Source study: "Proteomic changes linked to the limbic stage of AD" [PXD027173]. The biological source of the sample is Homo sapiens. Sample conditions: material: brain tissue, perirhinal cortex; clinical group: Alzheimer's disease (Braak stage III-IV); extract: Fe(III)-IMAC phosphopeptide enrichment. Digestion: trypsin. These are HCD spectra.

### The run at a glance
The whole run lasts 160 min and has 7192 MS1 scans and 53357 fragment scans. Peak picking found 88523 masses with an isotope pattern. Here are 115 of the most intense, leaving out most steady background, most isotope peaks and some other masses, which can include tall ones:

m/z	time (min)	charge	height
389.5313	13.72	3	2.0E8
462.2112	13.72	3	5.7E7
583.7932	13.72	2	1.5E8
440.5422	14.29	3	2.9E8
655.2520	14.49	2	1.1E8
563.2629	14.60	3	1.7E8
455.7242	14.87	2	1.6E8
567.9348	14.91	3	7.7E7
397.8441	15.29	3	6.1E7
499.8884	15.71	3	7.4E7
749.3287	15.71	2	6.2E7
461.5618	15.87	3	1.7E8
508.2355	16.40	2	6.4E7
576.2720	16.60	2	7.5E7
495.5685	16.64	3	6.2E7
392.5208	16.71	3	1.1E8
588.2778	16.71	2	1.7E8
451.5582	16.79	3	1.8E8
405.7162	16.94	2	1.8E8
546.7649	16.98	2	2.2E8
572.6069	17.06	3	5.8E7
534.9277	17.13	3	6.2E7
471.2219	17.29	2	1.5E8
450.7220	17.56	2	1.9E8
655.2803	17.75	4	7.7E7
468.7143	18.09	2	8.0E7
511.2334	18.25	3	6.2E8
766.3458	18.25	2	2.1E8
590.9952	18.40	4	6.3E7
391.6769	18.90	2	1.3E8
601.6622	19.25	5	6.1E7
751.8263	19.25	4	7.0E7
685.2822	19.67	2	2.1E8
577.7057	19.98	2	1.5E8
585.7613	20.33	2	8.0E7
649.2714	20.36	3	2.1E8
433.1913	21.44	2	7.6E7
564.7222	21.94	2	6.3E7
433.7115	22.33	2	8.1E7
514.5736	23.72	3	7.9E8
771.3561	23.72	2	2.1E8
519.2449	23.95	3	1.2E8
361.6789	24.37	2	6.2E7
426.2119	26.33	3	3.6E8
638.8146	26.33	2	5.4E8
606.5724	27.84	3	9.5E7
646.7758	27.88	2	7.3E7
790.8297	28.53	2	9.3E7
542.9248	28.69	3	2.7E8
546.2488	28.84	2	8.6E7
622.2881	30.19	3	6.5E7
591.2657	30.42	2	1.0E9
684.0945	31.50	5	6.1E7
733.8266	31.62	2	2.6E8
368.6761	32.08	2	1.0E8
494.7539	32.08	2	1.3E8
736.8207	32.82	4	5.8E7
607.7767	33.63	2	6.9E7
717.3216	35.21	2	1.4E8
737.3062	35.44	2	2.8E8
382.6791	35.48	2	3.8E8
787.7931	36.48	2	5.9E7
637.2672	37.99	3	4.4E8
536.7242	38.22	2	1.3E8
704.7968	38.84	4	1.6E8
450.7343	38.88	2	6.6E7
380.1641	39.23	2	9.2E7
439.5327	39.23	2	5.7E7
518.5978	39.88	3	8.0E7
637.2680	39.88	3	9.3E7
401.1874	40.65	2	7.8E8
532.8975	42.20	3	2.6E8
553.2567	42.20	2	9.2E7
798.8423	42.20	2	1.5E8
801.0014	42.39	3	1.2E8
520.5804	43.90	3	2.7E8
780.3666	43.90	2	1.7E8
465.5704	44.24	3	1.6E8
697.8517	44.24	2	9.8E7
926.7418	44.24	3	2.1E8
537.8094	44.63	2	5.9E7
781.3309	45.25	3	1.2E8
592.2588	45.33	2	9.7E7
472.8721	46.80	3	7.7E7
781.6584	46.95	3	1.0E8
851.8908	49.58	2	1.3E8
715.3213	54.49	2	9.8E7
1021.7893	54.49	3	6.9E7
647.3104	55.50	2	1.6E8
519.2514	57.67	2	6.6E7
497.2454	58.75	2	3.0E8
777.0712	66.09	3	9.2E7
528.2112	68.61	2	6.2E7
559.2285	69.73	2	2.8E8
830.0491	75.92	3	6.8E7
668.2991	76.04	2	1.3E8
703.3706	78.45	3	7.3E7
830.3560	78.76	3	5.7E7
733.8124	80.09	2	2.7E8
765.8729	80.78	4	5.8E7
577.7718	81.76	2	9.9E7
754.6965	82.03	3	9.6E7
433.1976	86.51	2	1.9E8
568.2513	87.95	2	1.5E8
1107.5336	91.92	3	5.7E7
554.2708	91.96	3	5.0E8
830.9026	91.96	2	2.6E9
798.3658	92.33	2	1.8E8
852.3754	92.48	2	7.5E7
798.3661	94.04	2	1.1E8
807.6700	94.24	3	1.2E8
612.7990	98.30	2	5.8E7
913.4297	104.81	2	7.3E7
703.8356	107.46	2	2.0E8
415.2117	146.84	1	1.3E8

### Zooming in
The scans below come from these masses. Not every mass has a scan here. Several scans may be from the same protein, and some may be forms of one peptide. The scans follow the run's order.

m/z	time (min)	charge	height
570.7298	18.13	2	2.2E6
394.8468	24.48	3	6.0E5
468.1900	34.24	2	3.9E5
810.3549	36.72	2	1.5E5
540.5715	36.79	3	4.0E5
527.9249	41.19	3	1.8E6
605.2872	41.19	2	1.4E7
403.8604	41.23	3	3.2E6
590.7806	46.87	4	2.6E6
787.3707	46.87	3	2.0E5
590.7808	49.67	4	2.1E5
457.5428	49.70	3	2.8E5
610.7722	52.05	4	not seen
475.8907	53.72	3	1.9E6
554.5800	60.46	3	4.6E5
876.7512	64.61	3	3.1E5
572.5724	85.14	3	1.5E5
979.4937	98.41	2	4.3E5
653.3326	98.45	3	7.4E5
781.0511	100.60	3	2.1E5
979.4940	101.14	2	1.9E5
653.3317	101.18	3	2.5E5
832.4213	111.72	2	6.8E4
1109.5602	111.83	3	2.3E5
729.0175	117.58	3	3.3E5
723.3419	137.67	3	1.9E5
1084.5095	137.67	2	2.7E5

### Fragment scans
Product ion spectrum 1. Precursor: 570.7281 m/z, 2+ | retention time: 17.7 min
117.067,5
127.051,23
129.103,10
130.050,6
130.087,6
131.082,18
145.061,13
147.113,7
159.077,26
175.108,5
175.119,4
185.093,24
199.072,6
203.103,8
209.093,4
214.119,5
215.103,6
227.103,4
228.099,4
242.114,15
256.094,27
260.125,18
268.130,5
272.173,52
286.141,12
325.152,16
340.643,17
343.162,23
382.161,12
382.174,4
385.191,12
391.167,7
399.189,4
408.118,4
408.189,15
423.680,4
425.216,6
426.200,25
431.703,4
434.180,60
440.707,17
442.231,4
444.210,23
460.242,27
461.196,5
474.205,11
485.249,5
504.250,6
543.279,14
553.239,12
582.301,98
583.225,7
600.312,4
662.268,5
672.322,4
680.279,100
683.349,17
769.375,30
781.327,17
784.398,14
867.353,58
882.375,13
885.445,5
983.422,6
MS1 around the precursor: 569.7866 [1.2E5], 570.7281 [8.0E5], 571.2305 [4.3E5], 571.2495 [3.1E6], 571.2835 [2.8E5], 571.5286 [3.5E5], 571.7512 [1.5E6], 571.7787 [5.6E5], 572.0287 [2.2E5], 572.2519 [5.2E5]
Peak labels: 117.067 = a(2) | 127.051 = b(2)-H2O | 129.103 = y(1)-H2O | 130.087 = y(1)-NH3 | 145.061 = b(2) | 147.113 = y(1) | 256.094 = b(3)-H2O | 385.191 = y(7)-H3PO4^2+ | 408.118 = int PET(+79.97) | 434.180 = y(7)^2+ | 442.231 = y(4)-H2O | 460.242 = y(4) | 543.279 = y(5)-H3PO4 | 672.322 = y(6)-H3PO4 | 769.375 = y(7)-H3PO4 | 867.353 = y(7)
Call: GSEPET(+79.97)PSEK (confidence 99%)
From: SRC kinase signaling inhibitor 1 (SRCIN1, Q9C0H9)

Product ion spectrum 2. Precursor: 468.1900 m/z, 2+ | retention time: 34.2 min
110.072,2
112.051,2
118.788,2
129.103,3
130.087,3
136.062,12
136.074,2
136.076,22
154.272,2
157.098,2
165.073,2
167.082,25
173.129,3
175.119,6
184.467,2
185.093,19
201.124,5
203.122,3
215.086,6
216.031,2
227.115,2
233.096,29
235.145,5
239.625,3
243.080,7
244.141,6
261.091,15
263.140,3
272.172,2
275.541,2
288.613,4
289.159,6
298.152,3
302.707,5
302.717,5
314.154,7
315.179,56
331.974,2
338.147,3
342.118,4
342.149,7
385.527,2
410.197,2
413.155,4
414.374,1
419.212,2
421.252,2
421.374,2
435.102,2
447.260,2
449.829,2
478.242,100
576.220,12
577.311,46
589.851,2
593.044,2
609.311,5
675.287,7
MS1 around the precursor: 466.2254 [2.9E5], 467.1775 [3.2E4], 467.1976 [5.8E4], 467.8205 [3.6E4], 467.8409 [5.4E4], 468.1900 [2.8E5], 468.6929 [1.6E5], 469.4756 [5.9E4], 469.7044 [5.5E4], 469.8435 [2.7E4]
Peak labels: 136.076 = Imm-Y | 175.119 = y(1) | 233.096 = a(2) | 235.145 = int VY-CO | 239.625 = y(4)-H3PO4^2+ | 243.080 = b(2)-H2O | 244.141 = y(2)-H3PO4 | 261.091 = b(2) | 263.140 = int VY | 288.613 = y(4)^2+ | 289.159 = y(5)-H3PO4^2+ | 315.179 = y(3)-H3PO4 | 338.147 = y(5)^2+ | 342.118 = y(2) | 342.149 = b(3)-H2O | 413.155 = y(3) | 478.242 = y(4)-H3PO4 | 576.220 = y(4) | 577.311 = y(5)-H3PO4 | 675.287 = y(5)
Call: EMVYAS(+79.97)R (confidence 99%)
From: SRC kinase signaling inhibitor 1 (SRCIN1, Q9C0H9)

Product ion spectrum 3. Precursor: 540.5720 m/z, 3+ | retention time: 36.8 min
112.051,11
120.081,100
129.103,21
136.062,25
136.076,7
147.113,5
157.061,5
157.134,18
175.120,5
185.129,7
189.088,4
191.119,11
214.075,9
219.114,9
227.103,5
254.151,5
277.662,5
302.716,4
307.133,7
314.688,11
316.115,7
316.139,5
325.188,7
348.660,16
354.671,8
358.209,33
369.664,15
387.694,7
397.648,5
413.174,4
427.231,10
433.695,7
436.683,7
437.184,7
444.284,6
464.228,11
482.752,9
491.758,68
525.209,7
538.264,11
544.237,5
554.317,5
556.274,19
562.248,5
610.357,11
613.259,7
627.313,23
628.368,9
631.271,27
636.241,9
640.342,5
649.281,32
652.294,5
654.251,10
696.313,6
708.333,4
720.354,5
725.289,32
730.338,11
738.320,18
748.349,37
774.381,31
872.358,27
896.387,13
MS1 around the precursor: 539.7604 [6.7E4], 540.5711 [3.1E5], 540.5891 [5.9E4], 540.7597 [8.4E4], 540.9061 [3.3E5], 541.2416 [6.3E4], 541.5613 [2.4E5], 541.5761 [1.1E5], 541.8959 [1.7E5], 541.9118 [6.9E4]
Peak labels: 120.081 = Imm-F | 129.103 = y(1)-H2O | 147.113 = y(1) | 191.119 = int FA-CO | 219.114 = int FA | 227.103 = b(2)-NH3 | 316.139 = b(7)-H2O^2+ | 358.209 = y(4) | 387.694 = y(8)-H3PO4^2+ | 427.231 = y(5)-H3PO4 | 436.683 = y(8)^2+ | 437.184 = y(8)^2+ 13C | 525.209 = y(5) | 544.237 = b(6)-H2O | 556.274 = y(6)-H3PO4 | 562.248 = b(6) | 627.313 = y(7)-H3PO4 | 631.271 = b(7)-H2O | 636.241 = y(6)-H2O | 649.281 = b(7) | 654.251 = y(6) | 720.354 = a(8) | 725.289 = y(7) | 730.338 = b(8)-H2O | 748.349 = b(8) | 774.381 = y(8)-H3PO4 | 872.358 = y(8)
Call: KDSGSSSVFAES(+79.97)PGGK (confidence 99%)
From: SRC kinase signaling inhibitor 1 (SRCIN1, Q9C0H9)

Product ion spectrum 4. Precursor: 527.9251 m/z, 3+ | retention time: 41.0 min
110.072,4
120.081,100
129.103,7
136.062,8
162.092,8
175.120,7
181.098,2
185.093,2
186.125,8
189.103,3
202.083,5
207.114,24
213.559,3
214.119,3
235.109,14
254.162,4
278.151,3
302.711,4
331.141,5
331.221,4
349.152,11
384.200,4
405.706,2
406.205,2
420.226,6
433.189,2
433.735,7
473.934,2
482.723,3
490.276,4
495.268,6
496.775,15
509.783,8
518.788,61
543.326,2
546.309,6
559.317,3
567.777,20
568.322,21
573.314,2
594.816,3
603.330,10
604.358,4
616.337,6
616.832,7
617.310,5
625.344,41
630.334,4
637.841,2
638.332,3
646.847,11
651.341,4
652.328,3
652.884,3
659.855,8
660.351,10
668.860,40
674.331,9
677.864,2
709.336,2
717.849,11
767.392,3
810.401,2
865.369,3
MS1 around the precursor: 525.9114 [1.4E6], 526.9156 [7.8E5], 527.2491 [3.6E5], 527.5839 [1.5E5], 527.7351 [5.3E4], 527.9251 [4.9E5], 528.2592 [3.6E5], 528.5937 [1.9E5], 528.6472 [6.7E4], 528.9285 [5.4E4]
Peak labels: 110.072 = Imm-H | 120.081 = Imm-F | 175.120 = y(1) | 186.125 = int NV-CO | 202.083 = int SN | 207.114 = a(2) | 214.119 = int NV | 235.109 = b(2) | 331.141 = b(3)-H2O | 331.221 = y(2) | 349.152 = b(3) | 384.200 = y(6)-H3PO4^2+ | 433.189 = y(6)^2+ | 433.735 = y(7)-H3PO4^2+ | 482.723 = y(7)^2+ | 490.276 = y(8)-H3PO4^2+ | 495.268 = p-H3PO4^3+ | 518.788 = y(9)-H3PO4^2+ | 567.777 = y(9)^2+ | 568.322 = y(10)-H3PO4^2+ | 617.310 = y(10)^2+ | 625.344 = y(11)-H3PO4^2+ | 630.334 = y(5)-H3PO4 | 668.860 = y(12)-H3PO4^2+ | 674.331 = y(11)^2+ | 709.336 = y(12)-NH3^2+ | 717.849 = y(12)^2+ | 767.392 = y(6)-H3PO4 | 865.369 = y(6)
Call: FSNVGLVHTS(+79.97)ERR (confidence 65%) / FSNVGLVHT(+79.97)SERR (confidence 35%)
Same sequence; the site is what is uncertain.
From: SRC kinase signaling inhibitor 1 (SRCIN1, Q9C0H9)

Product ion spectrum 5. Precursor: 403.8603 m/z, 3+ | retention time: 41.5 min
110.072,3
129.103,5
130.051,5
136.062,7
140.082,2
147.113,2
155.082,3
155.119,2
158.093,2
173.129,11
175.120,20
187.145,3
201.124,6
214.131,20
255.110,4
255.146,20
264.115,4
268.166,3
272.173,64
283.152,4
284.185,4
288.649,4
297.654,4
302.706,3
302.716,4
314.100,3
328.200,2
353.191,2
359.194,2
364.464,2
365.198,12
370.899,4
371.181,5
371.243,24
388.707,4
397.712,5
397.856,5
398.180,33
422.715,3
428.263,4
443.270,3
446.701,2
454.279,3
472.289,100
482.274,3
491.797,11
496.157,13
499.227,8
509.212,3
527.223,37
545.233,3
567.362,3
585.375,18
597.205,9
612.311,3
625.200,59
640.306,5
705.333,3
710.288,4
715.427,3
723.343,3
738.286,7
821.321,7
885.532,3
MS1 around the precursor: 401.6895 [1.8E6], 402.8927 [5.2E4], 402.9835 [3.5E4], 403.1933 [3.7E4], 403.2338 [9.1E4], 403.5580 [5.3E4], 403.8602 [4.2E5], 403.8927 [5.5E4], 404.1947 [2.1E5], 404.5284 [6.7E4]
Peak labels: 158.093 = y(1)-NH3 | 173.129 = int TV-CO | 175.120 = y(1) | 201.124 = int TV | 214.131 = b(2) | 255.146 = y(2)-NH3 | 264.115 = b(5)-H3PO4^2+ | 272.173 = y(2) | 283.152 = b(3)-H3PO4 | 284.185 = y(5)-H2O^2+ | 371.181 = b(7)-H3PO4^2+ | 371.243 = y(3) | 397.856 = p-H2O^3+ | 454.279 = y(4)-H2O | 472.289 = y(4) | 496.157 = b(4) | 527.223 = b(5)-H3PO4 | 567.362 = y(5)-H2O | 585.375 = y(5) | 597.205 = a(5) | 625.200 = b(5) | 640.306 = b(6)-H3PO4 | 710.288 = a(6) | 738.286 = b(6) | 821.321 = b(7)-H2O
Call: RGS(+79.97)DELTVPR (confidence 99%)
From: SRC kinase signaling inhibitor 1 (SRCIN1, Q9C0H9)

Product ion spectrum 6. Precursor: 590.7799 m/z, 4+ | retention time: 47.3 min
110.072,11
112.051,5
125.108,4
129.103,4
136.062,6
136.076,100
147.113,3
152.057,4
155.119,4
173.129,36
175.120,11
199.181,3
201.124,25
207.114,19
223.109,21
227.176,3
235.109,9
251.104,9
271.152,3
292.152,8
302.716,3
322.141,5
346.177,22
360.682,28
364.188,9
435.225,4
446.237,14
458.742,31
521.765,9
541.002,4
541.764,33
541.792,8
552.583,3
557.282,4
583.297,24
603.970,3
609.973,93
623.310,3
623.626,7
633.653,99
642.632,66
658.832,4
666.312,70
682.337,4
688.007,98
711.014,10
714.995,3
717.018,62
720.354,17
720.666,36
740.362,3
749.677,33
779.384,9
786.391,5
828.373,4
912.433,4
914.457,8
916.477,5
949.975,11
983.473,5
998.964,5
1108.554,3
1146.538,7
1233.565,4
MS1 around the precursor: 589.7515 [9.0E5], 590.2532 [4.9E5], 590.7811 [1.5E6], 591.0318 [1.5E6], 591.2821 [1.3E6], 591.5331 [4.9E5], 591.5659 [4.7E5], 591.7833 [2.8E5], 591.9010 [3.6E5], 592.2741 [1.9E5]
Peak labels: 110.072 = Imm-H | 136.076 = Imm-Y | 173.129 = a(2) | 175.120 = y(1) | 201.124 = b(2) | 207.114 = int YA-CO | 223.109 = int SY-CO | 235.109 = int YA | 251.104 = int SY | 271.152 = int GGR | 292.152 = y(5)^2+ | 322.141 = int SYA | 346.177 = b(3)-H2O | 360.682 = y(6)^2+ | 364.188 = b(3) | 435.225 = b(4) | 446.237 = y(4) | 458.742 = y(8)^2+ | 521.765 = y(10)-H3PO4^2+ | 552.583 = y(15)^3+ | 557.282 = y(11)-H3PO4^2+ | 583.297 = y(5) | 623.626 = y(17)^3+ | 642.632 = y(18)^3+ | 666.312 = y(19)^3+ | 682.337 = y(13)-H3PO4^2+ | 720.354 = y(6) | 720.666 = y(20)^3+ | 749.677 = y(21)^3+ | 779.384 = y(15)-H3PO4^2+ | 828.373 = y(15)^2+ | 914.457 = y(18)-H3PO4^2+ | 916.477 = y(8) | 949.975 = y(19)-H3PO4^2+ | 998.964 = y(19)^2+
Call: LSYAGGRPPSYAGS(+79.97)PVHHAAER (confidence 99%)
From: SRC kinase signaling inhibitor 1 (SRCIN1, Q9C0H9)

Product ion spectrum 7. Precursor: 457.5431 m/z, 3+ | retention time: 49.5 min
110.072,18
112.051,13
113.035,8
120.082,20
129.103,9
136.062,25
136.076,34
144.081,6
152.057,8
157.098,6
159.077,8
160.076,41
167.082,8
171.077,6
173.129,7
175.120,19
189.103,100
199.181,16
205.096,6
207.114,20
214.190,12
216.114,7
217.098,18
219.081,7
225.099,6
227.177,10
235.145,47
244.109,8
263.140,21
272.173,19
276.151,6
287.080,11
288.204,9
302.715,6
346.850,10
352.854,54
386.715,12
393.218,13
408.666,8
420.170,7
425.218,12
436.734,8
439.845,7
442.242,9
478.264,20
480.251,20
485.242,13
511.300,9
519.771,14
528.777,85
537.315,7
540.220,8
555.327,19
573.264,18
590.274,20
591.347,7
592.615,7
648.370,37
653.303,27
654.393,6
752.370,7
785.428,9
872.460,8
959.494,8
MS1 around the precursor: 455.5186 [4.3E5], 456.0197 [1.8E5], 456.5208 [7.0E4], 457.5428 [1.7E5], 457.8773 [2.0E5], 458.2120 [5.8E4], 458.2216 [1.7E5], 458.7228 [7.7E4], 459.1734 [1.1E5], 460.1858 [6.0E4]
Peak labels: 110.072 = Imm-H | 120.082 = Imm-F | 175.120 = y(1) | 217.098 = b(2)-H3PO4 | 287.080 = a(2) | 352.854 = y(10)^3+ | 393.218 = y(7)^2+ | 436.734 = y(8)^2+ | 478.264 = y(4) | 480.251 = y(9)^2+ | 519.771 = y(10)-H2O^2+ | 528.777 = y(10)^2+ | 591.347 = y(5) | 648.370 = y(6) | 785.428 = y(7) | 872.460 = y(8) | 959.494 = y(9)
Call: S(+79.97)FPSSHGLTTTR (confidence 99%)
From: SRC kinase signaling inhibitor 1 (SRCIN1, Q9C0H9)

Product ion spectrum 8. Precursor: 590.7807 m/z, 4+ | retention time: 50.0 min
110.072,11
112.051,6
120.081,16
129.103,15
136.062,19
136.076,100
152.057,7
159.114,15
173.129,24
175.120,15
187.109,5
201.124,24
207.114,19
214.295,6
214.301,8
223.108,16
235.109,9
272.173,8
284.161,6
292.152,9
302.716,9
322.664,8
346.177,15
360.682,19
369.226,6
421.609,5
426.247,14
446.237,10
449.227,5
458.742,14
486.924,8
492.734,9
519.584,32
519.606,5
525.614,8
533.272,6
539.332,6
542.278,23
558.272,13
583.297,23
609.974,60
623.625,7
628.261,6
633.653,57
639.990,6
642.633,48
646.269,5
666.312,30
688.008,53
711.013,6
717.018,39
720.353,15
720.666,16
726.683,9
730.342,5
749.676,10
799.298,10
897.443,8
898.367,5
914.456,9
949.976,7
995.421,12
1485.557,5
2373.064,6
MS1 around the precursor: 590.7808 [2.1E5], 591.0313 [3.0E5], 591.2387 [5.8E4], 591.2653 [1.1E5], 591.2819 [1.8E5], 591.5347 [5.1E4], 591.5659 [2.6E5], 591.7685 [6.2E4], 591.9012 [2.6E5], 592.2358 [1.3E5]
The same precursor as scan 6, but 3 min later. Recurring here: scan 6's y(6), y(6)^2+, y(8)^2+, y(17)^3+, y(18)^3+, y(19)^3+, y(20)^3+ and y(21)^3+.
Peak labels: 110.072 = Imm-H | 136.076 = Imm-Y | 173.129 = a(2) | 175.120 = y(1) | 201.124 = b(2) | 207.114 = int YA-CO | 235.109 = int YA | 292.152 = y(5)^2+ | 346.177 = b(3)-H2O | 360.682 = y(6)^2+ | 446.237 = y(4) | 458.742 = y(8)^2+ | 583.297 = y(5) | 623.625 = y(17)^3+ | 642.633 = y(18)^3+ | 666.312 = y(19)^3+ | 720.353 = y(6) | 720.666 = y(20)^3+ | 749.676 = y(21)^3+ | 914.456 = y(18)-H3PO4^2+ | 949.976 = y(19)-H3PO4^2+
Call: LSYAGGRPPSYAGS(+79.97)PVHHAAER (confidence 70%) / LSYAGGRPPS(+79.97)YAGSPVHHAAER (confidence 20%)
Same sequence; the site is what is uncertain.
From: SRC kinase signaling inhibitor 1 (SRCIN1, Q9C0H9)

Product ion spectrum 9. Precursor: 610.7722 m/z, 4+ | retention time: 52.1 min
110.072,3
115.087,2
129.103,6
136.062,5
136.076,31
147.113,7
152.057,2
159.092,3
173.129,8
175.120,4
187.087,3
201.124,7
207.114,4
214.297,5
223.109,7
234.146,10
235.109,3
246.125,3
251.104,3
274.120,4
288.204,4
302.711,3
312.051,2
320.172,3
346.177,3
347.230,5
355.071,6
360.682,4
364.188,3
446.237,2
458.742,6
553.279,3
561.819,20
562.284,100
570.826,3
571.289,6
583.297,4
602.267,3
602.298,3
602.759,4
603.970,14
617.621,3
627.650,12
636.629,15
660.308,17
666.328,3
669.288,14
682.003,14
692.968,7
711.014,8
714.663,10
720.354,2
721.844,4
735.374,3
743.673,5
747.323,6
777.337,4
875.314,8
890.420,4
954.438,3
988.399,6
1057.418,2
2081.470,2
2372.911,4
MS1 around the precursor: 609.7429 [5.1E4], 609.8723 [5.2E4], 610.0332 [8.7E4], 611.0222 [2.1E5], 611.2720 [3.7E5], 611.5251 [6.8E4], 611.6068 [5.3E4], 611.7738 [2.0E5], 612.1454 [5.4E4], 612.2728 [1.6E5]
Against scan 6, the neutral mass is about 79.97 Da heavier. Recurring here: that scan's b(2), b(3), y(1), y(4), y(5), y(6), y(6)^2+ and y(8)^2+. Shifted by that mass, divided by the ion's charge: that scan's y(18)^3+ to 669.288, y(19)^3+ to 692.968, y(20)^3+ to 747.323.
Peak labels: 110.072 = Imm-H | 136.076 = Imm-Y | 173.129 = a(2) | 175.120 = y(1) | 201.124 = b(2) | 346.177 = b(3)-H2O | 360.682 = y(6)^2+ | 364.188 = b(3) | 446.237 = y(4) | 458.742 = y(8)^2+ | 583.297 = y(5) | 669.288 = y(18)^3+ | 692.968 = y(19)^3+ | 720.354 = y(6) | 747.323 = y(20)^3+ | 954.438 = y(18)-H3PO4^2+
Call: LSYAGGRPPS(+79.97)YAGS(+79.97)PVHHAAER (confidence 55%) / LSYAGGRPPSY(+79.97)AGS(+79.97)PVHHAAER (confidence 30%) / LSYAGGRPPS(+79.97)Y(+79.97)AGSPVHHAAER (confidence 5%)
Same sequence; the site is what is uncertain.
From: SRC kinase signaling inhibitor 1 (SRCIN1, Q9C0H9)

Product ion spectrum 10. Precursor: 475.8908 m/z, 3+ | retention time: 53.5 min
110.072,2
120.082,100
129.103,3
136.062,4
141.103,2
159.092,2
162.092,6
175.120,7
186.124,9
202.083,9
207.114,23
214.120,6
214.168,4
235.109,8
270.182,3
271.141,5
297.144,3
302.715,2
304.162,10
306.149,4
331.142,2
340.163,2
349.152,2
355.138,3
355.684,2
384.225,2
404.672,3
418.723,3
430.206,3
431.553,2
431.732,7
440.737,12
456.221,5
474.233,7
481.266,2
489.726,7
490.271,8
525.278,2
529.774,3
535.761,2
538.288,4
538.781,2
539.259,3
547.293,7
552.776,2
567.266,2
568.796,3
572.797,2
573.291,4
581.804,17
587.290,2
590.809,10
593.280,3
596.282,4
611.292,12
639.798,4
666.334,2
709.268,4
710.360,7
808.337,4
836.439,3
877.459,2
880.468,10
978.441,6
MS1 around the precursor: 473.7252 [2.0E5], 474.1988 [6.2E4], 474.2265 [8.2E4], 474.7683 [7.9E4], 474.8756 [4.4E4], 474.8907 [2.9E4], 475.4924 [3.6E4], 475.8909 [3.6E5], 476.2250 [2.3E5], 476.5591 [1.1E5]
Peak labels: 110.072 = Imm-H | 120.082 = Imm-F | 175.120 = y(1) | 186.124 = int NV-CO | 202.083 = int SN | 207.114 = a(2) | 214.120 = int NV | 235.109 = b(2) | 270.182 = int VGL | 271.141 = int NVG | 304.162 = y(2) | 306.149 = y(5)-H3PO4^2+ | 331.142 = b(3)-H2O | 349.152 = b(3) | 355.138 = y(5)^2+ | 355.684 = y(6)-H3PO4^2+ | 384.225 = int NVGL | 404.672 = y(6)^2+ | 418.723 = b(8)-H2O^2+ | 430.206 = b(4)-H2O | 440.737 = y(8)-H3PO4^2+ | 474.233 = y(4)-H3PO4 | 489.726 = y(8)^2+ | 490.271 = y(9)-H3PO4^2+ | 539.259 = y(9)^2+ | 547.293 = y(10)-H3PO4^2+ | 590.809 = y(11)-H3PO4^2+ | 596.282 = y(10)^2+ | 611.292 = y(5)-H3PO4 | 639.798 = y(11)^2+ | 709.268 = y(5) | 710.360 = y(6)-H3PO4 | 808.337 = y(6) | 836.439 = b(8)-H2O | 880.468 = y(8)-H3PO4 | 978.441 = y(8)
Call: FSNVGLVHTS(+79.97)ER (confidence 60%) / FSNVGLVHT(+79.97)SER (confidence 35%)
Same sequence; the site is what is uncertain.
From: SRC kinase signaling inhibitor 1 (SRCIN1, Q9C0H9)

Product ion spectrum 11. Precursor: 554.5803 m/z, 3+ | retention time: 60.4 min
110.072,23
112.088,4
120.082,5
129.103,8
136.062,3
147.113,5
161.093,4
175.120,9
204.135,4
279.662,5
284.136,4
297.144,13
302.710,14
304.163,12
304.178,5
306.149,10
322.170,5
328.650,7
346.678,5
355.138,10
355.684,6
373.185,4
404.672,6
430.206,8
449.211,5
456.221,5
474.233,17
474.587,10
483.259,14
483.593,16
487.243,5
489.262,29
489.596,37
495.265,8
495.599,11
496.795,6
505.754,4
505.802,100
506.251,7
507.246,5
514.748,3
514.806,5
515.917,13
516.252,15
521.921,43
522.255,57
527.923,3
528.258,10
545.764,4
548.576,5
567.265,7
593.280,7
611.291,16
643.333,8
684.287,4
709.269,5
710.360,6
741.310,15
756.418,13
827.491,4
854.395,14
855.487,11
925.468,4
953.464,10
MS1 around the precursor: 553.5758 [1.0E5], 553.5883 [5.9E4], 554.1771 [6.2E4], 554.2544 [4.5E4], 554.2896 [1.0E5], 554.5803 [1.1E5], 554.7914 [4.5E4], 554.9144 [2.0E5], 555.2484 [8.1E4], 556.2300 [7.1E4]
Peak labels: 110.072 = Imm-H | 112.088 = Imm-R-NH3 | 120.082 = Imm-F | 175.120 = y(1) | 304.163 = y(2) | 304.178 = b(2) | 306.149 = y(5)-H3PO4^2+ | 322.170 = b(6)-H3PO4^2+ | 355.138 = y(5)^2+ | 355.684 = y(6)-H3PO4^2+ | 373.185 = y(3)-H3PO4 | 404.672 = y(6)^2+ | 474.233 = y(4)-H3PO4 | 487.243 = b(4)-H3PO4 | 521.921 = p-H3PO4^3+ | 522.255 = p-H3PO4^3+ 13C | 545.764 = b(9)^2+ | 548.576 = p-H2O^3+ | 611.291 = y(5)-H3PO4 | 643.333 = b(6)-H3PO4 | 684.287 = b(5) | 709.269 = y(5) | 710.360 = y(6)-H3PO4 | 741.310 = b(6) | 756.418 = b(7)-H3PO4 | 854.395 = b(7) | 855.487 = b(8)-H3PO4 | 925.468 = a(8) | 953.464 = b(8)
Call: RFS(+79.97)NVGLVHTS(+79.97)ER (confidence 85%) / RFS(+79.97)NVGLVHT(+79.97)SER (confidence 15%)
Same sequence; the site is what is uncertain.
From: SRC kinase signaling inhibitor 1 (SRCIN1, Q9C0H9)

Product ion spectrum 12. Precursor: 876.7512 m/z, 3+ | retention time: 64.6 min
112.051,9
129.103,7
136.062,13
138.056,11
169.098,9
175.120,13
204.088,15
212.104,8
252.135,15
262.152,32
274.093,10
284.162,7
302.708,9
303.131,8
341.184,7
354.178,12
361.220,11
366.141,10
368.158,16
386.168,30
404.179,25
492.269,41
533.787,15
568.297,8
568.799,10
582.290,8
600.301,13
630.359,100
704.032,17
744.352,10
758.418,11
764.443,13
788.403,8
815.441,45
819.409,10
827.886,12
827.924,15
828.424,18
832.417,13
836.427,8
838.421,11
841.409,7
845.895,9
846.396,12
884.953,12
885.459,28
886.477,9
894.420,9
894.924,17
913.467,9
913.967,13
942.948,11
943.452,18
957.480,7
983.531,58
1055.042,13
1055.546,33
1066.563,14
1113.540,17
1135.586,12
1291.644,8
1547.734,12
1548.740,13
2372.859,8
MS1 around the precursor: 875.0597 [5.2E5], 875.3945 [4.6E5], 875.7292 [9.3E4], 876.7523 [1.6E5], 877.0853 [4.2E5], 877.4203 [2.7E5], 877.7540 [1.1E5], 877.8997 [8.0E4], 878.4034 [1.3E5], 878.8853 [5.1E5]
Peak labels: 169.098 = int PA | 175.120 = y(1) | 252.135 = int GPP | 262.152 = y(2) | 284.162 = int PVS | 303.131 = b(4) | 341.184 = int PVSG | 354.178 = int PAGQ | 361.220 = y(3) | 386.168 = b(5)-H2O | 404.179 = b(5) | 492.269 = y(10)^2+ | 533.787 = y(11)-H3PO4^2+ | 582.290 = b(7)-H2O | 600.301 = b(7) | 630.359 = y(6) | 744.352 = b(9) | 758.418 = y(7) | 815.441 = y(8) | 841.409 = b(10) | 845.895 = y(17)^2+ | 846.396 = y(17)^2+ 13C | 886.477 = y(9) | 894.420 = y(18)^2+ | 894.924 = y(18)^2+ 13C | 942.948 = y(19)^2+ | 943.452 = y(19)^2+ 13C | 983.531 = y(10) | 1066.563 = y(11)-H3PO4 | 1547.734 = b(18)-H3PO4 | 1548.740 = b(18)-H3PO4 13C
Call: SSGATPVSGPPPPSASST(+79.97)PAGQPTAVSR (confidence 80%) / SSGATPVSGPPPPSAS(+79.97)STPAGQPTAVSR (confidence 10%) / SSGATPVSGPPPPS(+79.97)ASSTPAGQPTAVSR (confidence 5%)
Same sequence; the site is what is uncertain.
From: SRC kinase signaling inhibitor 1 (SRCIN1, Q9C0H9)

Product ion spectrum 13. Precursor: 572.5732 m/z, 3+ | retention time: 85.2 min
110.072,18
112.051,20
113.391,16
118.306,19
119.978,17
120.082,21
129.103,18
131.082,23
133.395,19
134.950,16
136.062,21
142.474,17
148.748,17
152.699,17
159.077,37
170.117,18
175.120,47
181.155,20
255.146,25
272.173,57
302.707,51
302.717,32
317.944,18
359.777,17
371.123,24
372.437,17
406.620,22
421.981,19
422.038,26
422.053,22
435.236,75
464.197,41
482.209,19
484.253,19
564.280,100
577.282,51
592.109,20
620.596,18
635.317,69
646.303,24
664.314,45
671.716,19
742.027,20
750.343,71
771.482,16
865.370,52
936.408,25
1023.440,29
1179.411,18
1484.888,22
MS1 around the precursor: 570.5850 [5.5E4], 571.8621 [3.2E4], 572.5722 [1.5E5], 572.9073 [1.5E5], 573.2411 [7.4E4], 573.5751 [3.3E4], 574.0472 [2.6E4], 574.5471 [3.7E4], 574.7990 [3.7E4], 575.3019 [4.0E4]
Peak labels: 175.120 = y(1) | 255.146 = y(2)-NH3 | 272.173 = y(2) | 435.236 = y(3) | 482.209 = b(5)-H3PO4 | 564.280 = y(4) | 635.317 = y(5) | 750.343 = y(6) | 865.370 = y(7) | 936.408 = y(8) | 1023.440 = y(9)
Call: SS(+79.97)PPMLSADDAEYPR (confidence 80%) / S(+79.97)SPPMLSADDAEYPR (confidence 20%)
Same sequence; the site is what is uncertain.
From: SRC kinase signaling inhibitor 1 (SRCIN1, Q9C0H9)

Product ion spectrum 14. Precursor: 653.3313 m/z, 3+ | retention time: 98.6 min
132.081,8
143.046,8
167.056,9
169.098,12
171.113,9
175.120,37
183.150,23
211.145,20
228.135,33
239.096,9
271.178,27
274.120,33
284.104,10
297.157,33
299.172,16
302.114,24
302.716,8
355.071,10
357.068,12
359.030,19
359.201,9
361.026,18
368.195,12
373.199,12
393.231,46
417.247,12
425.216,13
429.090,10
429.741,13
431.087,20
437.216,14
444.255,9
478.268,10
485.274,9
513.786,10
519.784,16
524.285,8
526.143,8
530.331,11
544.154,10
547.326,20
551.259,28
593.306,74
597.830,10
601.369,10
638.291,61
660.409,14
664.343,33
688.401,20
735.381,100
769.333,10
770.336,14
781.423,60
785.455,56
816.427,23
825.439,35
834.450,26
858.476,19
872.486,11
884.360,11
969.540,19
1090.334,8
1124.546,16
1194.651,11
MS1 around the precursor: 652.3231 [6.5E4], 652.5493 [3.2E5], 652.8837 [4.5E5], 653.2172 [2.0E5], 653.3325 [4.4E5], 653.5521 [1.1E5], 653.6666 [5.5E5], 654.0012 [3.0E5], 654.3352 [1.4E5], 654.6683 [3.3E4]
Peak labels: 171.113 = b(2) | 175.120 = y(1) | 228.135 = b(3) | 271.178 = a(4) | 297.157 = int GAPA | 299.172 = b(4) | 368.195 = int PAAQ | 393.231 = y(7)^2+ | 417.247 = y(3) | 425.216 = int PAAQG | 485.274 = y(9)^2+ | 519.784 = y(10)-H3PO4^2+ | 524.285 = int PAAQGV | 530.331 = y(4) | 597.830 = y(12)-H3PO4^2+ | 601.369 = y(5) | 688.401 = y(6) | 781.423 = y(16)-H3PO4^2+ | 785.455 = y(7) | 872.486 = y(8) | 969.540 = y(9) | 1194.651 = y(12)-H3PO4
Call: LGGAPAAQGVS(+79.97)PSPSAILER (confidence 99%)
From: SRC kinase signaling inhibitor 1 (SRCIN1, Q9C0H9)

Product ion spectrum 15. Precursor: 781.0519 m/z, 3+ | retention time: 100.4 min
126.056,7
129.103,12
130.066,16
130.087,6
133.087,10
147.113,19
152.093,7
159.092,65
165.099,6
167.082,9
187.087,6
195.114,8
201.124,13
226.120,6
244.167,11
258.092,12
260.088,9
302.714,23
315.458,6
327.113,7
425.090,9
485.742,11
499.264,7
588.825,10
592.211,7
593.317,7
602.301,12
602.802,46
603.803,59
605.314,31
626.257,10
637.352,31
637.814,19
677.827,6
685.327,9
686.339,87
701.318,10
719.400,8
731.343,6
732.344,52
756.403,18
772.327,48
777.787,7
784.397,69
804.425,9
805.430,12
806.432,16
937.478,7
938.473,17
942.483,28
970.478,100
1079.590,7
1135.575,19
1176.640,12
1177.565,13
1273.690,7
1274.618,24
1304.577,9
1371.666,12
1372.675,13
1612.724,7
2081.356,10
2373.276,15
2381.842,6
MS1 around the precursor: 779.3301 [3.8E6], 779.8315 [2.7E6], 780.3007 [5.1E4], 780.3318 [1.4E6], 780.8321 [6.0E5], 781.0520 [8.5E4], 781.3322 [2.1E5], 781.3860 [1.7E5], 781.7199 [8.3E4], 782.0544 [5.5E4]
Peak labels: 129.103 = y(1)-H2O | 130.087 = y(1)-NH3 | 147.113 = y(1) | 159.092 = Imm-W | 195.114 = int PP | 244.167 = y(2) | 485.742 = b(8)^2+ | 499.264 = b(4) | 588.825 = y(11)-H3PO4^2+ | 626.257 = y(5) | 637.352 = y(12)-H3PO4^2+ | 637.814 = y(11)^2+ | 677.827 = y(12)-NH3^2+ | 685.327 = b(6) | 686.339 = y(12)^2+ | 756.403 = a(7) | 784.397 = b(7) | 942.483 = a(8) | 970.478 = b(8) | 1079.590 = y(10)-H3PO4 | 1176.640 = y(11)-H3PO4 | 1177.565 = y(10) | 1273.690 = y(12)-H3PO4 | 1274.618 = y(11) | 1371.666 = y(12) | 1372.675 = y(12) 13C
Call: RQVDEGVWPPPNNLLS(+79.97)QSPK (confidence 50%) / RQVDEGVWPPPNNLLSQS(+79.97)PK (confidence 40%)
Same sequence; the site is what is uncertain.
From: SRC kinase signaling inhibitor 1 (SRCIN1, Q9C0H9)

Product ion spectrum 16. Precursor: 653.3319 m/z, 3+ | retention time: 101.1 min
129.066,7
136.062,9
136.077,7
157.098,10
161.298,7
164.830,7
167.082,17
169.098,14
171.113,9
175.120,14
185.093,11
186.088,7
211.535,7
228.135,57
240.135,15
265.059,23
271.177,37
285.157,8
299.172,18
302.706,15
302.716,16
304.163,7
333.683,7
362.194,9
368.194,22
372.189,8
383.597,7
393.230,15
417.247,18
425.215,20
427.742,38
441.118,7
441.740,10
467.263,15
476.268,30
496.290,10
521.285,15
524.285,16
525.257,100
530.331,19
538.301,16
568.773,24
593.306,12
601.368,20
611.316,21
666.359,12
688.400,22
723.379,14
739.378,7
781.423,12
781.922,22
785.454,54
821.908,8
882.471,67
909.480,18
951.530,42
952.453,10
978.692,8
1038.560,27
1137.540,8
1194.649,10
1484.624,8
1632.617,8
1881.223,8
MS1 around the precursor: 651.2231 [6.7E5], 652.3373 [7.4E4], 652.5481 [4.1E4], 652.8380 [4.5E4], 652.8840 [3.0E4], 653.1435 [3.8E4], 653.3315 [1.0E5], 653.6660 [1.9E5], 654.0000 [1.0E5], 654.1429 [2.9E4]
The same precursor as scan 14, but 3 min later. A modification may sit on another residue here, which would move the fragments between the two sites. The peaks in common include scan 14's b(4), y(1), y(3), y(4), y(5), y(6), y(7) and y(7)^2+.
Peak labels: 129.066 = int GA | 157.098 = int GV | 167.082 = int SP-H2O | 169.098 = int AP | 171.113 = b(2) | 175.120 = y(1) | 185.093 = int SP | 186.088 = int QG | 228.135 = b(3) | 240.135 = int APA | 265.059 = int PS(+79.97) | 271.177 = a(4) | 285.157 = int QGV | 299.172 = b(4) | 304.163 = y(2) | 368.194 = int PAAQ | 372.189 = int QGVS | 393.230 = y(7)^2+ | 417.247 = y(3) | 425.215 = int PAAQG | 427.742 = y(8)-H3PO4^2+ | 467.263 = b(6) | 476.268 = y(9)-H3PO4^2+ | 524.285 = int PAAQGV | 525.257 = y(9)^2+ | 530.331 = y(4) | 538.301 = b(7) | 568.773 = y(10)^2+ | 601.368 = y(5) | 666.359 = b(8) | 688.400 = y(6) | 723.379 = b(9) | 781.423 = y(16)-H3PO4^2+ | 781.922 = y(16)-H3PO4^2+ 13C | 785.454 = y(7) | 909.480 = b(11) | 951.530 = y(9)-H3PO4 | 952.453 = y(8) | 1038.560 = y(10)-H3PO4 | 1194.649 = y(12)-H3PO4
Call: LGGAPAAQGVSPS(+79.97)PSAILER (confidence 99%)
From: SRC kinase signaling inhibitor 1 (SRCIN1, Q9C0H9)

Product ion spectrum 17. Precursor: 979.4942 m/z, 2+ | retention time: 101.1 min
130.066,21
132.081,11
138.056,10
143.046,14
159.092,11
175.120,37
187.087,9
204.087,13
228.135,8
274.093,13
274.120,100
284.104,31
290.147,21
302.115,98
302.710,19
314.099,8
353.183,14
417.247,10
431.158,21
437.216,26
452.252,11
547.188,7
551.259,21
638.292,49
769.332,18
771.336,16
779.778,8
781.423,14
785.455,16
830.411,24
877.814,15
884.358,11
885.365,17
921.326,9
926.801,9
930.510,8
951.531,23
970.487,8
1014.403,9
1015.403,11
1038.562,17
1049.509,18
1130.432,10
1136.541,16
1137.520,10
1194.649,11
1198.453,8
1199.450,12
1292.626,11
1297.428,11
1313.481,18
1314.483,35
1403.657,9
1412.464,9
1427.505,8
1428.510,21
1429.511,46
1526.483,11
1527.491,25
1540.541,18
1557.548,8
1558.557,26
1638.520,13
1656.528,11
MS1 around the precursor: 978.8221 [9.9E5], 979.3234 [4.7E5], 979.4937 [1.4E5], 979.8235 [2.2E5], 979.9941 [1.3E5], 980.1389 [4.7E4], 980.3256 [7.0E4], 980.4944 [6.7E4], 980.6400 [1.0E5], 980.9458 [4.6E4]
Same neutral mass as scan 16, in a different charge state and at about the same time. Shared peaks include scan 16's b(3), y(1), y(3) and y(7).
Peak labels: 175.120 = y(1) | 228.135 = b(3) | 417.247 = y(3) | 781.423 = y(16)-H3PO4^2+ | 785.455 = y(7) | 830.411 = y(16)^2+ | 930.510 = p-H3PO4^2+ | 951.531 = y(9)-H3PO4 | 970.487 = p-H2O^2+ | 1038.562 = y(10)-H3PO4 | 1049.509 = y(9) | 1136.541 = y(10) | 1194.649 = y(12)-H3PO4 | 1292.626 = y(12) | 1403.657 = y(13)-NH3
Call: LGGAPAAQGVSPS(+79.97)PSAILER (confidence 90%)
From: SRC kinase signaling inhibitor 1 (SRCIN1, Q9C0H9)

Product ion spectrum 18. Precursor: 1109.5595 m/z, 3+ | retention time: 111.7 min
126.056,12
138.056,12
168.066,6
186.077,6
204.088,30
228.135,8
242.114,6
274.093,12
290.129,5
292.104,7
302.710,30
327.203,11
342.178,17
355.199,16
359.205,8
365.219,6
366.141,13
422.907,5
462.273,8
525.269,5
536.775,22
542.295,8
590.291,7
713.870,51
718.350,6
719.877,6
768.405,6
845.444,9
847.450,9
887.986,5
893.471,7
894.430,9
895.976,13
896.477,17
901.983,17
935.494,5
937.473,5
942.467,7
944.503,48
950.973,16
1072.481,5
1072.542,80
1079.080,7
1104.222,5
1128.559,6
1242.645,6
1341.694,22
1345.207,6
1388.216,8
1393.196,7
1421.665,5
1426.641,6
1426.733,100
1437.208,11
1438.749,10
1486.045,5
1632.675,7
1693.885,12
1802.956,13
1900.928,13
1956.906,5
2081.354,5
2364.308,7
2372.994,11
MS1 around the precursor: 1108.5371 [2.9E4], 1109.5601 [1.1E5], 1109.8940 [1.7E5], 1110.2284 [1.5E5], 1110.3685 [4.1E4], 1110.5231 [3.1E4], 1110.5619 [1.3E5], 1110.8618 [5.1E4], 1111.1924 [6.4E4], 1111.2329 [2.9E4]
Peak labels: 228.135 = b(2) | 242.114 = int GSP | 342.178 = b(3) | 355.199 = int GLPS | 359.205 = y(3) | 365.219 = int PPGL | 462.273 = int PPPGL | 525.269 = b(5)-NH3 | 536.775 = y(11)^2+ | 542.295 = b(5) | 590.291 = y(6) | 713.870 = y(15)^2+ | 718.350 = y(7) | 719.877 = b(15)-H3PO4^2+ | 768.405 = b(16)-H3PO4^2+ | 845.444 = b(18)-H3PO4^2+ | 847.450 = y(18)^2+ | 894.430 = b(18)^2+ | 895.976 = y(19)^2+ | 896.477 = y(19)^2+ 13C | 901.983 = b(19)-H3PO4^2+ | 935.494 = y(20)-H2O^2+ | 942.467 = b(19)-NH3^2+ | 944.503 = b(9) | 950.973 = b(19)^2+ | 1072.542 = y(11) | 1079.080 = b(23)-H3PO4^2+ | 1242.645 = y(13) | 1341.694 = b(14)-H3PO4 | 1393.196 = y(29)^2+ | 1421.665 = b(14)-H2O | 1426.733 = y(15) | 1438.749 = b(15)-H3PO4 | 1693.885 = y(18) | 1802.956 = b(19)-H3PO4 | 1900.928 = b(19)
Call: LNNLSPAPHLAS(+79.97)GSPPPGLPSGLPSGLQSGSPSR (confidence 45%) / LNNLSPAPHLASGS(+79.97)PPPGLPSGLPSGLQSGSPSR (confidence 40%)
Same sequence; the site is what is uncertain.
From: SRC kinase signaling inhibitor 1 (SRCIN1, Q9C0H9)

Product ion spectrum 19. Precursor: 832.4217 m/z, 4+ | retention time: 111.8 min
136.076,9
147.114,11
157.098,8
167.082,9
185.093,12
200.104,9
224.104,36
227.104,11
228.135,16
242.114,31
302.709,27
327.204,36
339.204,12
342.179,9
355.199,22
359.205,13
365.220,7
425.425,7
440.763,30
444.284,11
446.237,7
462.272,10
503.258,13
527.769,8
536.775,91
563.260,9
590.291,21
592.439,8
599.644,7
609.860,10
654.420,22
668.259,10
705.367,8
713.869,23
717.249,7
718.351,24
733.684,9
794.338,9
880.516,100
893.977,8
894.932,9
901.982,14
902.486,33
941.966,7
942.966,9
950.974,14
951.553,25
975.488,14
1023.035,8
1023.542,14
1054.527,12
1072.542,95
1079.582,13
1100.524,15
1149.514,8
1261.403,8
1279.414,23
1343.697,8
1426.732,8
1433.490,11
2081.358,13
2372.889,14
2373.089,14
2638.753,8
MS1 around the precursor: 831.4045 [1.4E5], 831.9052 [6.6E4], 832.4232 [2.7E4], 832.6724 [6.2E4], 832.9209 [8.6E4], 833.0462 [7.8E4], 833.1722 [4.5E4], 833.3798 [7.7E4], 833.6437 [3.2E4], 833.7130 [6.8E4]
Peak labels: 224.104 = int GSP-H2O | 228.135 = b(2) | 242.114 = int GSP | 342.179 = b(3) | 355.199 = int GLPS | 359.205 = y(3) | 365.220 = int PPGL | 446.237 = y(4) | 462.272 = int PPPGL | 503.258 = y(5) | 527.769 = y(11)-H2O^2+ | 536.775 = y(11)^2+ | 590.291 = y(6) | 713.869 = y(15)^2+ | 718.351 = y(7) | 901.982 = b(19)-H3PO4^2+ | 941.966 = b(19)-H2O^2+ | 950.974 = b(19)^2+ | 975.488 = y(10) | 1054.527 = y(11)-H2O | 1072.542 = y(11) | 1426.732 = y(15)
Call: LNNLS(+79.97)PAPHLASGSPPPGLPSGLPSGLQSGSPSR (confidence 60%) / LNNLSPAPHLASGS(+79.97)PPPGLPSGLPSGLQSGSPSR (confidence 20%) / LNNLSPAPHLAS(+79.97)GSPPPGLPSGLPSGLQSGSPSR (confidence 5%)
Same sequence; the site is what is uncertain.
From: SRC kinase signaling inhibitor 1 (SRCIN1, Q9C0H9)

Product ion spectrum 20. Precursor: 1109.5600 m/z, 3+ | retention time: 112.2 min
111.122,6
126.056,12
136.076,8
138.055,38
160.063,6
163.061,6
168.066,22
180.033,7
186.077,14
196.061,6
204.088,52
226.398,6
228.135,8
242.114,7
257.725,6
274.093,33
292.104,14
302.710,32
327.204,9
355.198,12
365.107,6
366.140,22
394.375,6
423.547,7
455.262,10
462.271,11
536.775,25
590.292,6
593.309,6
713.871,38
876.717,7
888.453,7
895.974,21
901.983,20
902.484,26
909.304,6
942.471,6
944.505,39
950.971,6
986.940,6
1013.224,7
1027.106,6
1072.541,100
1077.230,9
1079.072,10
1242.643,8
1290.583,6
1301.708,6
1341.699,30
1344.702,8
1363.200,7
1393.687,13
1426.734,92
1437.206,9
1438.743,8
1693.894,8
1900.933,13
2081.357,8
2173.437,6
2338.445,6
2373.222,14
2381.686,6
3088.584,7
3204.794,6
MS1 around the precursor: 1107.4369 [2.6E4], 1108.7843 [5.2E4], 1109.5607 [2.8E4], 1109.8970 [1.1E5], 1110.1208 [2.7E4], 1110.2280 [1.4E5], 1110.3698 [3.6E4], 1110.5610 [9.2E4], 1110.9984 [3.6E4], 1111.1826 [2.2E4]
Peak labels: 228.135 = b(2) | 242.114 = int GSP | 355.198 = int GLPS | 455.262 = b(4) | 462.271 = int PPPGL | 536.775 = y(11)^2+ | 590.292 = y(6) | 593.309 = y(12)^2+ | 713.871 = y(15)^2+ | 888.453 = y(9) | 895.974 = y(19)^2+ | 901.983 = b(19)-H3PO4^2+ | 902.484 = b(19)-H3PO4^2+ 13C | 944.505 = y(20)^2+ | 950.971 = b(19)^2+ | 1072.541 = y(11) | 1079.072 = b(23)-H3PO4^2+ | 1242.643 = y(13) | 1341.699 = b(14)-H3PO4 | 1344.702 = y(29)-NH3^2+ | 1426.734 = y(15) | 1438.743 = b(15)-H3PO4 | 1693.894 = y(18) | 1900.933 = b(19)
Call: LNNLS(+79.97)PAPHLASGSPPPGLPSGLPSGLQSGSPSR (confidence 80%) / LNNLSPAPHLASGS(+79.97)PPPGLPSGLPSGLQSGSPSR (confidence 5%)
Same sequence; the site is what is uncertain.
From: SRC kinase signaling inhibitor 1 (SRCIN1, Q9C0H9)

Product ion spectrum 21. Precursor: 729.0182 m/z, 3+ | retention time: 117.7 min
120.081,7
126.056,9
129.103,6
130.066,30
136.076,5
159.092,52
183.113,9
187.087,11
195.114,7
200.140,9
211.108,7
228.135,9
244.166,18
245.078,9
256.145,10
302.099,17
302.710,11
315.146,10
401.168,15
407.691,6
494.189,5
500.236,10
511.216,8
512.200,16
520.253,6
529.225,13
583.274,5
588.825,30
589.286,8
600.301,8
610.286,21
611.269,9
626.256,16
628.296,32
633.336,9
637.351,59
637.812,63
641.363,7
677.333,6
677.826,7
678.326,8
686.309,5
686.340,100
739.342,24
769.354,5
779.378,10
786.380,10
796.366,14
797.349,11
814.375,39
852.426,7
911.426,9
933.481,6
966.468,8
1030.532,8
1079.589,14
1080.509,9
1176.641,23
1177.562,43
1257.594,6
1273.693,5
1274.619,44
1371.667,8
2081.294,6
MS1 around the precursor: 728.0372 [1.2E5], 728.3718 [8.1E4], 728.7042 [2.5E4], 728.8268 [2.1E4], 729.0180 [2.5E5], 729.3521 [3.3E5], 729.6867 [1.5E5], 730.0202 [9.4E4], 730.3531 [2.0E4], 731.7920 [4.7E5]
Peak labels: 129.103 = y(1)-H2O | 159.092 = Imm-W | 195.114 = int PP | 200.140 = a(2) | 211.108 = b(2)-NH3 | 228.135 = b(2) | 244.166 = y(2) | 245.078 = int DE | 302.099 = int DEG | 401.168 = int VDEG | 511.216 = b(5)-H2O | 512.200 = b(5)-NH3 | 520.253 = int PPPNN | 529.225 = b(5) | 588.825 = y(11)-H3PO4^2+ | 589.286 = y(10)^2+ | 600.301 = a(6) | 610.286 = b(6)-H2O | 611.269 = b(6)-NH3 | 626.256 = y(5) | 628.296 = b(6) | 633.336 = int PPPNNL | 637.351 = y(12)-H3PO4^2+ | 637.812 = y(11)^2+ | 641.363 = y(6)-H3PO4 | 677.333 = y(12)-H2O^2+ | 677.826 = y(12)-NH3^2+ | 678.326 = y(12)-NH3^2+ 13C | 686.340 = y(12)^2+ | 739.342 = y(6) | 779.378 = y(13)^2+ | 786.380 = a(7) | 796.366 = b(7)-H2O | 797.349 = b(7)-NH3 | 814.375 = b(7) | 852.426 = y(7) | 911.426 = b(8) | 966.468 = y(8) | 1079.589 = y(10)-H3PO4 | 1080.509 = y(9) | 1176.641 = y(11)-H3PO4 | 1177.562 = y(10) | 1257.594 = y(11)-NH3 | 1273.693 = y(12)-H3PO4 | 1274.619 = y(11) | 1371.667 = y(12)
Call: QVDEGVWPPPNNLLSQS(+79.97)PK (confidence 90%) / QVDEGVWPPPNNLLS(+79.97)QSPK (confidence 10%)
Same sequence; the site is what is uncertain.
From: SRC kinase signaling inhibitor 1 (SRCIN1, Q9C0H9)

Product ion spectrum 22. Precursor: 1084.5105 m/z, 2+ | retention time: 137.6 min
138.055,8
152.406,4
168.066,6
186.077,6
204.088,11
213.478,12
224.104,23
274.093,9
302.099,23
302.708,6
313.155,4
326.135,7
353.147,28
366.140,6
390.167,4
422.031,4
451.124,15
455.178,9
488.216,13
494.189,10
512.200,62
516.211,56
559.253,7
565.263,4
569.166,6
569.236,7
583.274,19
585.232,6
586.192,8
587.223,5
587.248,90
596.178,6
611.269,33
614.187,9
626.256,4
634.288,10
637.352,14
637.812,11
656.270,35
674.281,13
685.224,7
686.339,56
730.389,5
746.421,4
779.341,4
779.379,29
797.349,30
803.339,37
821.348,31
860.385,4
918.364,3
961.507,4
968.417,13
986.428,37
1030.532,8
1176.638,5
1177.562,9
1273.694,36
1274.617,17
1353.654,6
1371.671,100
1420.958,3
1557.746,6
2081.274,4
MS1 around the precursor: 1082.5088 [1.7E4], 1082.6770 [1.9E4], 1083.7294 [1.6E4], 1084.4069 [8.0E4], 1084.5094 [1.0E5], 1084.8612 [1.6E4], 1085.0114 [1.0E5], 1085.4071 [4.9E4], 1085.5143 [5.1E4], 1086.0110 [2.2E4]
Relative to scan 21, this peptide measures about 17.03 Da lighter. Shared peaks include scan 21's y(5), y(10), y(11), y(11)^2+, y(12), y(12)^2+ and y(13)^2+. Shifted by that mass: that scan's b(5) to 512.200, b(6) to 611.269, b(7) to 797.349.
Peak labels: 302.099 = int DEG | 326.135 = b(3) | 455.178 = b(4) | 494.189 = b(5)-H2O | 512.200 = b(5) | 583.274 = a(6) | 611.269 = b(6) | 626.256 = y(5) | 637.352 = y(12)-H3PO4^2+ | 637.812 = y(11)^2+ | 686.339 = y(12)^2+ | 730.389 = y(13)-H3PO4^2+ | 779.341 = b(7)-H2O | 779.379 = y(13)^2+ | 797.349 = b(7) | 1176.638 = y(11)-H3PO4 | 1177.562 = y(10) | 1273.694 = y(12)-H3PO4 | 1274.617 = y(11) | 1353.654 = y(12)-H2O | 1371.671 = y(12) | 1557.746 = y(13)
Call: (-17.03)-QVDEGVWPPPNNLLSQS(+79.97)PK (confidence 75%) / (-17.03)-QVDEGVWPPPNNLLS(+79.97)QSPK (confidence 15%)
Same sequence; the site is what is uncertain.
From: SRC kinase signaling inhibitor 1 (SRCIN1, Q9C0H9)

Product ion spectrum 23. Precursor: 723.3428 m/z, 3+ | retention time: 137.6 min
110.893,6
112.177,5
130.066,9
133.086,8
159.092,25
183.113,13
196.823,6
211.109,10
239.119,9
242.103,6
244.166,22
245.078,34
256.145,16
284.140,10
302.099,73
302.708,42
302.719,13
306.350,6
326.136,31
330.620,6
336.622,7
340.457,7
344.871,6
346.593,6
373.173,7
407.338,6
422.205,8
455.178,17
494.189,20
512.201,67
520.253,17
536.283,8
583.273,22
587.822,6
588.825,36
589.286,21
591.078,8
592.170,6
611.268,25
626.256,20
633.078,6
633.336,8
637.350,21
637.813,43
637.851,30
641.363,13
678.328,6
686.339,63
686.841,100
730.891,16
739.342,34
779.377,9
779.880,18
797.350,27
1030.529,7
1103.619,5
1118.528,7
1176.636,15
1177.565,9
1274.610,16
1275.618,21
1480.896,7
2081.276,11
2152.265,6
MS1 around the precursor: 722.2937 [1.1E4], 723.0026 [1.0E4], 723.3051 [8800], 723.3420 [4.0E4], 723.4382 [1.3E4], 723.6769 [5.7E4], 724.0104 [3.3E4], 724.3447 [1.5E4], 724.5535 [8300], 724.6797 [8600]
Compared with scan 21, the neutral mass is about 17.03 Da lighter. Shared peaks include that scan's y(5), y(6), y(10), y(10)^2+, y(11), y(11)^2+, y(12)^2+ and y(13)^2+. Moved by the same mass: that scan's b(2) to 211.109, b(5) to 512.201, b(6) to 611.268, b(7) to 797.350.
Peak labels: 159.092 = Imm-W | 183.113 = a(2) | 211.109 = b(2) | 244.166 = y(2) | 245.078 = int DE | 256.145 = int WP-CO | 284.140 = int WP | 302.099 = int DEG | 326.136 = b(3) | 455.178 = b(4) | 494.189 = b(5)-H2O | 512.201 = b(5) | 520.253 = int PPPNN | 536.283 = int PPNNL | 583.273 = a(6) | 588.825 = y(11)-H3PO4^2+ | 589.286 = y(10)^2+ | 611.268 = b(6) | 626.256 = y(5) | 633.336 = int PPPNNL | 637.350 = y(12)-H3PO4^2+ | 637.813 = y(11)^2+ | 637.851 = y(12)-H3PO4^2+ 13C | 641.363 = y(6)-H3PO4 | 686.339 = y(12)^2+ | 686.841 = y(12)^2+ 13C | 739.342 = y(6) | 779.377 = y(13)^2+ | 779.880 = y(13)^2+ 13C | 797.350 = b(7) | 1176.636 = y(11)-H3PO4 | 1177.565 = y(10) | 1274.610 = y(11) | 1275.618 = y(11) 13C
Call: (-17.03)-QVDEGVWPPPNNLLSQS(+79.97)PK (confidence 90%) / (-17.03)-QVDEGVWPPPNNLLS(+79.97)QSPK (confidence 10%)
Same sequence; the site is what is uncertain.
From: SRC kinase signaling inhibitor 1 (SRCIN1, Q9C0H9)

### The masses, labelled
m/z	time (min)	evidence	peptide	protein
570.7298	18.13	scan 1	GSEPET(+79.97)PSEK	SRCIN1
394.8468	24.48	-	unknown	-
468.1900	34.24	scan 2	EMVYAS(+79.97)R	SRCIN1
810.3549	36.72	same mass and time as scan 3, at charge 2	KDSGSSSVFAES(+79.97)PGGK	SRCIN1
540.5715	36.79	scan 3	KDSGSSSVFAES(+79.97)PGGK	SRCIN1
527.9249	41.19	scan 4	FSNVGLVHTS(+79.97)ERR (site uncertain)	SRCIN1
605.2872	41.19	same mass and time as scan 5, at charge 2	RGS(+79.97)DELTVPR	SRCIN1
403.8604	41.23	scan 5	RGS(+79.97)DELTVPR	SRCIN1
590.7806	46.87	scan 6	LSYAGGRPPSYAGS(+79.97)PVHHAAER	SRCIN1
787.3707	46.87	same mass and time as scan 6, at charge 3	LSYAGGRPPSYAGS(+79.97)PVHHAAER	SRCIN1
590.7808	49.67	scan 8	LSYAGGRPPSYAGS(+79.97)PVHHAAER (site uncertain)	SRCIN1
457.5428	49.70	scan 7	S(+79.97)FPSSHGLTTTR	SRCIN1
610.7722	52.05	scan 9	LSYAGGRPPS(+79.97)YAGS(+79.97)PVHHAAER (site uncertain)	SRCIN1
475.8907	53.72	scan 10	FSNVGLVHTS(+79.97)ER (site uncertain)	SRCIN1
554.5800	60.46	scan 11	RFS(+79.97)NVGLVHTS(+79.97)ER (site uncertain)	SRCIN1
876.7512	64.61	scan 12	SSGATPVSGPPPPSASST(+79.97)PAGQPTAVSR (site uncertain)	SRCIN1
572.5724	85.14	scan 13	SS(+79.97)PPMLSADDAEYPR (site uncertain)	SRCIN1
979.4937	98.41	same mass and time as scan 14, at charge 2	LGGAPAAQGVS(+79.97)PSPSAILER	SRCIN1
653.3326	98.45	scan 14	LGGAPAAQGVS(+79.97)PSPSAILER	SRCIN1
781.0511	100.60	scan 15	RQVDEGVWPPPNNLLS(+79.97)QSPK (site uncertain)	SRCIN1
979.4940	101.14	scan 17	LGGAPAAQGVSPS(+79.97)PSAILER	SRCIN1
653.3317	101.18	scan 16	LGGAPAAQGVSPS(+79.97)PSAILER	SRCIN1
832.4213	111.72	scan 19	LNNLS(+79.97)PAPHLASGSPPPGLPSGLPSGLQSGSPSR (site uncertain)	SRCIN1
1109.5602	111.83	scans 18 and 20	LNNLS(+79.97)PAPHLASGSPPPGLPSGLPSGLQSGSPSR (site uncertain)	SRCIN1
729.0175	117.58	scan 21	QVDEGVWPPPNNLLSQS(+79.97)PK (site uncertain)	SRCIN1
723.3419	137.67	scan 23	(-17.03)-QVDEGVWPPPNNLLSQS(+79.97)PK (site uncertain)	SRCIN1
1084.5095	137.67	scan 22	(-17.03)-QVDEGVWPPPNNLLSQS(+79.97)PK (site uncertain)	SRCIN1

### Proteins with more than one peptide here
- Scans 1, 2, 3, 4, 5, 6, 7, 8, 9, 10, 11, 12, 13, 14, 15, 16, 17, 18, 19, 20, 21, 22 and 23: 15 peptides of SRC kinase signaling inhibitor 1 (SRCIN1, Q9C0H9). These scans cover residues 12-26, 43-56, 280-286, 294-327, 330-371, 511-526, 591-600, 620-647, 827-846, 985-994 and 1012-1023 of its 1183 residues.